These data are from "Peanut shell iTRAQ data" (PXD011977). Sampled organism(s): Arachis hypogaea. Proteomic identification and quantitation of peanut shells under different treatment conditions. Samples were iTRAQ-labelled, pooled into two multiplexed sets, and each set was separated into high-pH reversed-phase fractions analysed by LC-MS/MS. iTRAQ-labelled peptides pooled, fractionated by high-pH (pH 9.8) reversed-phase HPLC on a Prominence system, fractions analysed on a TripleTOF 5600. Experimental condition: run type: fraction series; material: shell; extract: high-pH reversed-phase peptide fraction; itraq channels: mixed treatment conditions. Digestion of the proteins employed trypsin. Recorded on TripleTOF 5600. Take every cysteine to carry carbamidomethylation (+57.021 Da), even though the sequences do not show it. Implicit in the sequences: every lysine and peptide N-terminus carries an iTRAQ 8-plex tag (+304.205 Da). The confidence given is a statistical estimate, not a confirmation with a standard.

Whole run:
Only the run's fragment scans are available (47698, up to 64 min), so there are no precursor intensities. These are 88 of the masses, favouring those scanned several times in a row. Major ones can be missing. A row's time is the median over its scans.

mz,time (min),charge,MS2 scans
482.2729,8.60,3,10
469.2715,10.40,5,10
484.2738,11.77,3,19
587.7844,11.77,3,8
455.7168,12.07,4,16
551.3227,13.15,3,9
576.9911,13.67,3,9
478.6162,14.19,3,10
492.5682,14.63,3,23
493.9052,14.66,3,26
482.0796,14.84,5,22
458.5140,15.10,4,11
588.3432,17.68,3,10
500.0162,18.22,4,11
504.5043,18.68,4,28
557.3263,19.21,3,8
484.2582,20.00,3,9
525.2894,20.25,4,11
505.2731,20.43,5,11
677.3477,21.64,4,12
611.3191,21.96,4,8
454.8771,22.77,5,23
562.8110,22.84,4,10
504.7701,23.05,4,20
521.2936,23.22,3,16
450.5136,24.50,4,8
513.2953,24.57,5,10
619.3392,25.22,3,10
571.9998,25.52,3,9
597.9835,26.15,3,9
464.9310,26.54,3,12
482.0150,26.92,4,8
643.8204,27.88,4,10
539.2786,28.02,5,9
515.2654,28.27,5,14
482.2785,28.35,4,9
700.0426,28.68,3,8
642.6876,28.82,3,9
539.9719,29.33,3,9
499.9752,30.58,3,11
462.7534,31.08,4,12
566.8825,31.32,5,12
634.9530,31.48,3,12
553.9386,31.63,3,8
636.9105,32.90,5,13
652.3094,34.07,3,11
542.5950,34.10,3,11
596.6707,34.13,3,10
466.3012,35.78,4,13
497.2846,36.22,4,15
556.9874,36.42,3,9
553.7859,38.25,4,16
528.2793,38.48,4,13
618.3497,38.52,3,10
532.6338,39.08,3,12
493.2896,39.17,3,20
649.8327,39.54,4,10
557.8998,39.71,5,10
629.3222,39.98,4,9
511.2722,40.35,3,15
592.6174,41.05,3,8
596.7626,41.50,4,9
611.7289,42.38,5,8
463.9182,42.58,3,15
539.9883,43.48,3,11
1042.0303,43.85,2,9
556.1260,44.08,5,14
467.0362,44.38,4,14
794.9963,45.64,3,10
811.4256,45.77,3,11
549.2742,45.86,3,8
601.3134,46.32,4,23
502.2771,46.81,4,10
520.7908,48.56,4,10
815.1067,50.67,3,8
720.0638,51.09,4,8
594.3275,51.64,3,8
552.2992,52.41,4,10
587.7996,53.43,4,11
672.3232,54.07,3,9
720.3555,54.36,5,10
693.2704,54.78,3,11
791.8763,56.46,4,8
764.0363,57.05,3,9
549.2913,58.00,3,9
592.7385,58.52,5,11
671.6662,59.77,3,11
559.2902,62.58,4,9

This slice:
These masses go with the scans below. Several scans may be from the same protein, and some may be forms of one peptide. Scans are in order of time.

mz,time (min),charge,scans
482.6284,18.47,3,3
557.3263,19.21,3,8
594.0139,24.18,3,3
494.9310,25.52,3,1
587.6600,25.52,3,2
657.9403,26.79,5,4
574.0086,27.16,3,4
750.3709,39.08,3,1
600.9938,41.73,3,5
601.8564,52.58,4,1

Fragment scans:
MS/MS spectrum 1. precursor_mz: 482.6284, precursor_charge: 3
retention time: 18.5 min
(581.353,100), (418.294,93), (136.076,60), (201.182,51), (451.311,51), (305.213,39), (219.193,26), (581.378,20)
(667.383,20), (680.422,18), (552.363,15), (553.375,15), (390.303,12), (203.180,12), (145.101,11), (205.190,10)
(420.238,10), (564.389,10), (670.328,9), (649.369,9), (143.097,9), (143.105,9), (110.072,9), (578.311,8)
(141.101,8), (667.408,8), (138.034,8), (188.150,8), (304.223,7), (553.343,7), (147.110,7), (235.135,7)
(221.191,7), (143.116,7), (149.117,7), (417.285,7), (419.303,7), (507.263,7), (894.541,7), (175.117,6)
Best match: IYVVDTK (confidence 0.99)
Source protein: Methanethiol oxidase (Ahy_B04g069106, A0A444ZBQ0)
Fragment matches:
(581.353,100) (b2), (418.294,93) (b1), (136.076,60) (Y immonium), (201.182,51) (?), (451.311,51) (y1), (305.213,39) (cleaved tag), (219.193,26) (?), (581.378,20) (?)
(667.383,20) (y3), (680.422,18) (b3), (552.363,15) (y2), (553.375,15) (?), (390.303,12) (a1), (203.180,12) (?), (145.101,11) (?), (205.190,10) (?)
(420.238,10) (?), (564.389,10) (?), (670.328,9) (?), (649.369,9) (y3-H2O), (143.097,9) (?), (143.105,9) (?), (110.072,9) (?), (578.311,8) (?)
(141.101,8) (?), (667.408,8) (?), (138.034,8) (?), (188.150,8) (?), (304.223,7) (?), (553.343,7) (?), (147.110,7) (?), (235.135,7) (?)
(221.191,7) (?), (143.116,7) (?), (149.117,7) (?), (417.285,7) (?), (419.303,7) (b1 13C), (507.263,7) (?), (894.541,7) (?), (175.117,6) (?)

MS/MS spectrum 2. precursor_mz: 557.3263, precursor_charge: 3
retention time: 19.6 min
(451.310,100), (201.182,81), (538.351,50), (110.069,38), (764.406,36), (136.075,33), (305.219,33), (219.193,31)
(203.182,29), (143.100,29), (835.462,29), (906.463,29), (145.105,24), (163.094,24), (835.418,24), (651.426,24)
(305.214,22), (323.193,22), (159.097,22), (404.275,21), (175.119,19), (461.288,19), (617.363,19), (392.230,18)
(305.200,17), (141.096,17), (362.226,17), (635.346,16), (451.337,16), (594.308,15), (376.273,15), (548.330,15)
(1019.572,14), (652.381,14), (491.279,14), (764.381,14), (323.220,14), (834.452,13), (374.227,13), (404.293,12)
Best match: VGSSEAALLSK (confidence 0.99)
Source protein: 60S acidic ribosomal protein P0 (Ahy_B06g085769, A0A444YVI6)
Fragment matches:
(451.310,100) (y1), (201.182,81) (?), (538.351,50) (y2), (110.069,38) (?), (764.406,36) (b5), (136.075,33) (?), (305.219,33) (?), (219.193,31) (?)
(203.182,29) (?), (143.100,29) (?), (835.462,29) (b6), (906.463,29) (b7), (145.105,24) (?), (163.094,24) (?), (835.418,24) (?), (651.426,24) (y3)
(305.214,22) (cleaved tag), (323.193,22) (?), (159.097,22) (?), (404.275,21) (b1), (175.119,19) (?), (461.288,19) (b2), (617.363,19) (b4-H2O), (392.230,18) (?)
(305.200,17) (?), (141.096,17) (?), (362.226,17) (?), (635.346,16) (b4), (451.337,16) (?), (594.308,15) (?), (376.273,15) (a1), (548.330,15) (b3)
(1019.572,14) (b8), (652.381,14) (?), (491.279,14) (?), (764.381,14) (?), (323.220,14) (?), (834.452,13) (?), (374.227,13) (?), (404.293,12) (?)

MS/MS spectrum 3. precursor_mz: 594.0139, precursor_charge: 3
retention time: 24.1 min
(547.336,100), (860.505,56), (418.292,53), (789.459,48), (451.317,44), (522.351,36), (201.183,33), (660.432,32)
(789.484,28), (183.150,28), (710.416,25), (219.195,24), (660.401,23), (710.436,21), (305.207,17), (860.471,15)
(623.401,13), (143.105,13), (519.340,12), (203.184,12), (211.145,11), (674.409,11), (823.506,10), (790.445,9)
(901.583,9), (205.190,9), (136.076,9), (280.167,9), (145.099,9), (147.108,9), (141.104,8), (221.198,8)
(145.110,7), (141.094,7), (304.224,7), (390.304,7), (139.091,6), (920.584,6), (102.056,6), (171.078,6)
Best match: IEIEAPLSTAK (confidence 0.99)
Source protein: 5-oxoprolinase (Ahy_A10g050848, A0A445BAM1)
Fragment matches:
(547.336,100) (b2), (860.505,56) (b5), (418.292,53) (b1), (789.459,48) (b4), (451.317,44) (y1), (522.351,36) (y2), (201.183,33) (?), (660.432,32) (b3)
(789.484,28) (?), (183.150,28) (PL-CO internal), (710.416,25) (?), (219.195,24) (?), (660.401,23) (?), (710.436,21) (y4), (305.207,17) (cleaved tag), (860.471,15) (?)
(623.401,13) (y3), (143.105,13) (?), (519.340,12) (a2), (203.184,12) (?), (211.145,11) (PL internal), (674.409,11) (?), (823.506,10) (y5), (790.445,9) (?)
(901.583,9) (?), (205.190,9) (?), (136.076,9) (?), (280.167,9) (?), (145.099,9) (?), (147.108,9) (?), (141.104,8) (?), (221.198,8) (?)
(145.110,7) (?), (141.094,7) (?), (304.224,7) (?), (390.304,7) (a1), (139.091,6) (?), (920.584,6) (y6), (102.056,6) (E immonium), (171.078,6) (?)

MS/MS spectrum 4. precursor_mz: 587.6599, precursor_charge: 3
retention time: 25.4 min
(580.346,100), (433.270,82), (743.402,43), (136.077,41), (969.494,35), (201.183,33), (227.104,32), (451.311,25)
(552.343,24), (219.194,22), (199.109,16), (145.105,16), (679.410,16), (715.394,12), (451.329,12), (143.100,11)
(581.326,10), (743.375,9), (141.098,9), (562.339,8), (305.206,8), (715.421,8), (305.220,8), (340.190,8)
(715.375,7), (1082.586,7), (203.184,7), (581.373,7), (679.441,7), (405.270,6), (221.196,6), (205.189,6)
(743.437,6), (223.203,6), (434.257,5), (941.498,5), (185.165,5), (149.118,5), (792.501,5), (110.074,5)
Best match: QFYPELVEK (confidence 0.99)
Source protein: Methanethiol oxidase (Ahy_B04g069106, A0A444ZBQ0)
Fragment matches:
(580.346,100) (b2), (433.270,82) (b1), (743.402,43) (b3), (136.077,41) (Y immonium), (969.494,35) (b5), (201.183,33) (?), (227.104,32) (PE internal), (451.311,25) (y1)
(552.343,24) (a2), (219.194,22) (?), (199.109,16) (PE-CO internal), (145.105,16) (?), (679.410,16) (?), (715.394,12) (?), (451.329,12) (?), (143.100,11) (?)
(581.326,10) (?), (743.375,9) (?), (141.098,9) (?), (562.339,8) (b2-H2O), (305.206,8) (?), (715.421,8) (a3), (305.220,8) (?), (340.190,8) (PEL internal)
(715.375,7) (?), (1082.586,7) (b6), (203.184,7) (?), (581.373,7) (?), (679.441,7) (y3), (405.270,6) (a1), (221.196,6) (?), (205.189,6) (?)
(743.437,6) (?), (223.203,6) (?), (434.257,5) (?), (941.498,5) (a5), (185.165,5) (?), (149.118,5) (?), (792.501,5) (y4), (110.074,5) (?)

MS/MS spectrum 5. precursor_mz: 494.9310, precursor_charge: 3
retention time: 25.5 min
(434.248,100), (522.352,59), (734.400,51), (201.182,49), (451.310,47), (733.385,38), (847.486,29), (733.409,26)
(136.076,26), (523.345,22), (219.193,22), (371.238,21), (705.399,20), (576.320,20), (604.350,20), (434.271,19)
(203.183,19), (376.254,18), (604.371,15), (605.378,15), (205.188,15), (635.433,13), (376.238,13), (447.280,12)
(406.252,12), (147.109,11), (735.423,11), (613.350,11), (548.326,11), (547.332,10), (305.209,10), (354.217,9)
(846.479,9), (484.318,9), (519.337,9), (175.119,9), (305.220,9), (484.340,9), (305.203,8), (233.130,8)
Best match: AAEYMEIPVR (confidence 0.99)
Source protein: J domain-containing protein (Ahy_A03g013632, A0A445DVT5)
Fragment matches:
(434.248,100) (?), (522.352,59) (?), (734.400,51) (?), (201.182,49) (?), (451.310,47) (?), (733.385,38) (?), (847.486,29) (?), (733.409,26) (?)
(136.076,26) (Y immonium), (523.345,22) (?), (219.193,22) (?), (371.238,21) (y3), (705.399,20) (?), (576.320,20) (b3), (604.350,20) (?), (434.271,19) (?)
(203.183,19) (?), (376.254,18) (b1), (604.371,15) (?), (605.378,15) (?), (205.188,15) (?), (635.433,13) (?), (376.238,13) (?), (447.280,12) (b2)
(406.252,12) (?), (147.109,11) (?), (735.423,11) (?), (613.350,11) (y5), (548.326,11) (a3), (547.332,10) (?), (305.209,10) (cleaved tag), (354.217,9) (y3-NH3)
(846.479,9) (?), (484.318,9) (y4), (519.337,9) (?), (175.119,9) (y1), (305.220,9) (?), (484.340,9) (?), (305.203,8) (?), (233.130,8) (?)

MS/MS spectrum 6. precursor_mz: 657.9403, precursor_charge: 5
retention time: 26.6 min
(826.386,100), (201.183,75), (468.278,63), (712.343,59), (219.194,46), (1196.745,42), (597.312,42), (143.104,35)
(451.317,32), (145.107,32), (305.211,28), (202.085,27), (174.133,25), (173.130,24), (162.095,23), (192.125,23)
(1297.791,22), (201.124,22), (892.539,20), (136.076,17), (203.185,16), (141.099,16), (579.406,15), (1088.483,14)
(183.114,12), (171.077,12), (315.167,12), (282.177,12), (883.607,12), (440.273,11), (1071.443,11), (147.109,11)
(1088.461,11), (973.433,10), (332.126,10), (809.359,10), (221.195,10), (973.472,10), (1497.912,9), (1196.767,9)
Best match: YEDNFDSTSNLVVTVTPTDKK (confidence 0.99)
Source protein: 23 kDa subunit of oxygen evolving system of photosystem II (Ahy_A07g035371, A0A445CDV1)
Fragment matches:
(826.386,100) (b4), (201.183,75) (?), (468.278,63) (b1), (712.343,59) (b3), (219.194,46) (?), (1196.745,42) (y5), (597.312,42) (b2), (143.104,35) (?)
(451.317,32) (y1), (145.107,32) (?), (305.211,28) (cleaved tag), (202.085,27) (SN internal), (174.133,25) (?), (173.130,24) (VT-CO internal), (162.095,23) (?), (192.125,23) (?)
(1297.791,22) (y6), (201.124,22) (VT internal), (892.539,20) (?), (136.076,17) (Y immonium), (203.185,16) (?), (141.099,16) (?), (579.406,15) (?), (1088.483,14) (b6)
(183.114,12) (VT-H2O internal), (171.077,12) (?), (315.167,12) (SNL internal), (282.177,12) (?), (883.607,12) (y2), (440.273,11) (?), (1071.443,11) (?), (147.109,11) (?)
(1088.461,11) (?), (973.433,10) (?), (332.126,10) (?), (809.359,10) (b4-NH3), (221.195,10) (?), (973.472,10) (?), (1497.912,9) (y8), (1196.767,9) (?)

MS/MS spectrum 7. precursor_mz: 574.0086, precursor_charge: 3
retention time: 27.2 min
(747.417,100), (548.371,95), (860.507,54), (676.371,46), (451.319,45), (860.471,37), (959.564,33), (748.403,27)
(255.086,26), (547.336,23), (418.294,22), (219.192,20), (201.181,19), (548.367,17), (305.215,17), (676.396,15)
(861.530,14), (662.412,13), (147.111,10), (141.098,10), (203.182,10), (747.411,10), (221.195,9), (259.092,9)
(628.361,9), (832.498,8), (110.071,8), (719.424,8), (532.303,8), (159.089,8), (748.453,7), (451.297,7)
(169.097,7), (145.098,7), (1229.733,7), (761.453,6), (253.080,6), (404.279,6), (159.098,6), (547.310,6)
Best match: LEEALVVNPK (confidence 0.99)
Source protein: Mitochondrial import receptor subunit TOM20 (Ahy_B10g106081, A0A444X9R9)
Fragment matches:
(747.417,100) (b4), (548.371,95) (y2), (860.507,54) (b5), (676.371,46) (b3), (451.319,45) (y1), (860.471,37) (?), (959.564,33) (b6), (748.403,27) (?)
(255.086,26) (?), (547.336,23) (b2), (418.294,22) (b1), (219.192,20) (?), (201.181,19) (?), (548.367,17) (?), (305.215,17) (cleaved tag), (676.396,15) (?)
(861.530,14) (?), (662.412,13) (y3), (147.111,10) (?), (141.098,10) (?), (203.182,10) (?), (747.411,10) (?), (221.195,9) (?), (259.092,9) (EE internal)
(628.361,9) (?), (832.498,8) (a5), (110.071,8) (?), (719.424,8) (a4), (532.303,8) (?), (159.089,8) (?), (748.453,7) (?), (451.297,7) (?)
(169.097,7) (?), (145.098,7) (?), (1229.733,7) (?), (761.453,6) (?), (253.080,6) (?), (404.279,6) (?), (159.098,6) (?), (547.310,6) (?)

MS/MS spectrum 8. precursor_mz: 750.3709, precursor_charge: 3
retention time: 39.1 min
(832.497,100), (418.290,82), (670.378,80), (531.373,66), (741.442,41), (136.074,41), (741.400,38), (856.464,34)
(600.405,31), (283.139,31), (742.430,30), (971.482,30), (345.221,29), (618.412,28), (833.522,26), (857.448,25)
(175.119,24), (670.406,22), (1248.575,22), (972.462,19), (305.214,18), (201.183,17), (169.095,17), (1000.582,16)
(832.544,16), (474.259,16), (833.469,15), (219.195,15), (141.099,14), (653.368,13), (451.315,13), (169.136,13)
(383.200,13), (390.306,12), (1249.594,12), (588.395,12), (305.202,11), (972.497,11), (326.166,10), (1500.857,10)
Best match: LLSVDPANYDDAPVEGIR isolated at M+1 (confidence 0.75); alternatively LLSVDPAN(deam)YDDAPVEGIR (confidence 0.10)
Deamidation and a 13C precursor both add about 1 Da.
Source protein: 5-oxoprolinase (Ahy_A10g050848, A0A445BAM1)
Fragment matches (best match):
(832.497,100) (b5), (418.290,82) (b1), (670.378,80) (y6), (531.373,66) (b2), (741.442,41) (y7), (136.074,41) (Y immonium), (741.400,38) (?), (856.464,34) (y8)
(600.405,31) (b3-H2O), (283.139,31) (PAN internal), (742.430,30) (?), (971.482,30) (y9), (345.221,29) (y3), (618.412,28) (b3), (833.522,26) (?), (857.448,25) (?)
(175.119,24) (y1), (670.406,22) (?), (1248.575,22) (y11), (972.462,19) (?), (305.214,18) (cleaved tag), (201.183,17) (?), (169.095,17) (PA internal), (1000.582,16) (b7)
(832.544,16) (?), (474.259,16) (y4), (833.469,15) (?), (219.195,15) (?), (141.099,14) (PA-CO internal), (653.368,13) (y6-NH3), (451.315,13) (?), (169.136,13) (?)
(383.200,13) (?), (390.306,12) (a1), (1249.594,12) (y11 13C), (588.395,12) (?), (305.202,11) (?), (972.497,11) (y9 13C), (326.166,10) (PVE internal), (1500.857,10) (?)

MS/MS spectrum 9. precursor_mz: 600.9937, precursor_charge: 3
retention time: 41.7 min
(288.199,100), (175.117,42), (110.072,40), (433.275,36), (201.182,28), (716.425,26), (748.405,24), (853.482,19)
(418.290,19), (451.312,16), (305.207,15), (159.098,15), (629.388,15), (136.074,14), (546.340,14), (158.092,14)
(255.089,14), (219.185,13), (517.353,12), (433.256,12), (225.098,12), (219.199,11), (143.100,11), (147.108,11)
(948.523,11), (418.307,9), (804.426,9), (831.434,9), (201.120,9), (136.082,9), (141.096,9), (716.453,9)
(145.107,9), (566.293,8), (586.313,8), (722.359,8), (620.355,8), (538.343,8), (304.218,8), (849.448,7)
Best match: QLSDTVHSLLDLR (confidence 0.99)
Source protein: Delta-1-pyrroline-5-carboxylate synthase (Ahy_B04g072623, A0A444ZNE3)
Fragment matches:
(288.199,100) (y2), (175.117,42) (y1), (110.072,40) (H immonium), (433.275,36) (b1), (201.182,28) (?), (716.425,26) (y6), (748.405,24) (b4), (853.482,19) (y7)
(418.290,19) (?), (451.312,16) (?), (305.207,15) (cleaved tag), (159.098,15) (?), (629.388,15) (y5), (136.074,14) (?), (546.340,14) (b2), (158.092,14) (y1-NH3)
(255.089,14) (?), (219.185,13) (?), (517.353,12) (?), (433.256,12) (?), (225.098,12) (HS internal), (219.199,11) (?), (143.100,11) (?), (147.108,11) (?)
(948.523,11) (b6), (418.307,9) (?), (804.426,9) (?), (831.434,9) (b5-H2O), (201.120,9) (LS internal), (136.082,9) (?), (141.096,9) (?), (716.453,9) (?)
(145.107,9) (?), (566.293,8) (?), (586.313,8) (?), (722.359,8) (?), (620.355,8) (?), (538.343,8) (?), (304.218,8) (?), (849.448,7) (b5)

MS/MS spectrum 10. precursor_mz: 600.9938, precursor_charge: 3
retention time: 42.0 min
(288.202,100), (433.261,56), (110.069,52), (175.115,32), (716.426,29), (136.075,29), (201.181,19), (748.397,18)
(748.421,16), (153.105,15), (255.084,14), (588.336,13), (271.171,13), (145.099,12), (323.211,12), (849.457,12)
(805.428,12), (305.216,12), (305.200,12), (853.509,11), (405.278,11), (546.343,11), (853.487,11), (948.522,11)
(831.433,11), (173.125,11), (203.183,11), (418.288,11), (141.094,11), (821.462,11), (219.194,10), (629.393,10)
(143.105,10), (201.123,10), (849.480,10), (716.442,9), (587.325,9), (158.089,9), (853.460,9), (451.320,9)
Same precursor as scan 9 and at about the same time. Shared peaks include scan 9's b4, b5, b6, y1, y2, y5, y6 and y7.
Best match: QLSDTVHSLLDLR (confidence 0.99)
Source protein: Delta-1-pyrroline-5-carboxylate synthase (Ahy_B04g072623, A0A444ZNE3)
Fragment matches:
(288.202,100) (y2), (433.261,56) (b1), (110.069,52) (H immonium), (175.115,32) (y1), (716.426,29) (y6), (136.075,29) (?), (201.181,19) (?), (748.397,18) (b11-H2O++)
(748.421,16) (b4), (153.105,15) (?), (255.084,14) (?), (588.336,13) (?), (271.171,13) (y2-NH3), (145.099,12) (?), (323.211,12) (?), (849.457,12) (b5)
(805.428,12) (b12-NH3++), (305.216,12) (?), (305.200,12) (?), (853.509,11) (?), (405.278,11) (a1), (546.343,11) (b2), (853.487,11) (y7), (948.522,11) (b6)
(831.433,11) (b5-H2O), (173.125,11) (LS-CO internal), (203.183,11) (?), (418.288,11) (?), (141.094,11) (?), (821.462,11) (a5), (219.194,10) (?), (629.393,10) (y5)
(143.105,10) (?), (201.123,10) (LS internal), (849.480,10) (?), (716.442,9) (?), (587.325,9) (?), (158.089,9) (y1-NH3), (853.460,9) (?), (451.320,9) (?)

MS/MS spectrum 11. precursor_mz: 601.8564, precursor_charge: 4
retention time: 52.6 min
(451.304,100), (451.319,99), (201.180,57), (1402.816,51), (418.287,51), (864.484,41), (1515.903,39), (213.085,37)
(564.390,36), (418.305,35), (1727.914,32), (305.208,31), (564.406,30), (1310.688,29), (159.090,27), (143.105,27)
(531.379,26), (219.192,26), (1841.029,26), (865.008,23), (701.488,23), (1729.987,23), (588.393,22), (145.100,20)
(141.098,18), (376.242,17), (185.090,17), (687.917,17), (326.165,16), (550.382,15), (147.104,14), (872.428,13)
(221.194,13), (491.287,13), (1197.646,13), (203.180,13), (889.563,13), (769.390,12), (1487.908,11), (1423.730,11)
Best match: LIGLVTSREEIPDLLK (confidence 0.99)
Source protein: Delta-1-pyrroline-5-carboxylate synthase (Ahy_B04g072623, A0A444ZNE3)
Fragment matches:
(451.304,100) (?), (451.319,99) (y1), (201.180,57) (?), (1402.816,51) (b10), (418.287,51) (?), (864.484,41) (b13++), (1515.903,39) (b11), (213.085,37) (?)
(564.390,36) (?), (418.305,35) (b1), (1727.914,32) (?), (305.208,31) (cleaved tag), (564.406,30) (y2), (1310.688,29) (?), (159.090,27) (?), (143.105,27) (?)
(531.379,26) (b2), (219.192,26) (?), (1841.029,26) (b14), (865.008,23) (?), (701.488,23) (b4), (1729.987,23) (?), (588.393,22) (b3), (145.100,20) (?)
(141.098,18) (?), (376.242,17) (?), (185.090,17) (?), (687.917,17) (?), (326.165,16) (IPD internal), (550.382,15) (?), (147.104,14) (?), (872.428,13) (?)
(221.194,13) (?), (491.287,13) (?), (1197.646,13) (?), (203.180,13) (?), (889.563,13) (y5), (769.390,12) (?), (1487.908,11) (a11), (1423.730,11) (?)

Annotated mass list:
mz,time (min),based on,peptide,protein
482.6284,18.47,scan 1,IYVVDTK,Methanethiol oxidase (A0A444ZBQ0)
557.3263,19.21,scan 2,VGSSEAALLSK,60S acidic ribosomal protein P0 (A0A444YVI6)
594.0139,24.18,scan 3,IEIEAPLSTAK,5-oxoprolinase (A0A445BAM1)
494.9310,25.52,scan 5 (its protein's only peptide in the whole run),AAEYMEIPVR,J domain-containing protein (A0A445DVT5) (rests on one peptide)
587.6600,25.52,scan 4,QFYPELVEK,Methanethiol oxidase (A0A444ZBQ0)
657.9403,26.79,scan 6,YEDNFDSTSNLVVTVTPTDKK,23 kDa subunit of oxygen evolving system of photosystem II (A0A445CDV1)
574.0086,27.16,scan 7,LEEALVVNPK,Mitochondrial import receptor subunit TOM20 (A0A444X9R9)
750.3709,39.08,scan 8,LLSVDPANYDDAPVEGIR isolated at M+1 (uncertain),5-oxoprolinase (A0A445BAM1)
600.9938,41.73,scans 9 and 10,QLSDTVHSLLDLR,Delta-1-pyrroline-5-carboxylate synthase (A0A444ZNE3)
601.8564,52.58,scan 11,LIGLVTSREEIPDLLK,Delta-1-pyrroline-5-carboxylate synthase (A0A444ZNE3)

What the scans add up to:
- Scans 1 and 4: 2 peptides of Methanethiol oxidase (Ahy_B04g069106, A0A444ZBQ0). These scans cover residues 110-116 and 438-446 of its 498 residues.
- Scans 3 and 8: 2 peptides of 5-oxoprolinase (Ahy_A10g050848, A0A445BAM1). These scans cover residues 37-54 and 722-732 of its 1271 residues.
- Scans 9, 10 and 11: 2 peptides of Delta-1-pyrroline-5-carboxylate synthase (Ahy_B04g072623, A0A444ZNE3). These scans cover residues 174-186 and 502-517 of its 755 residues.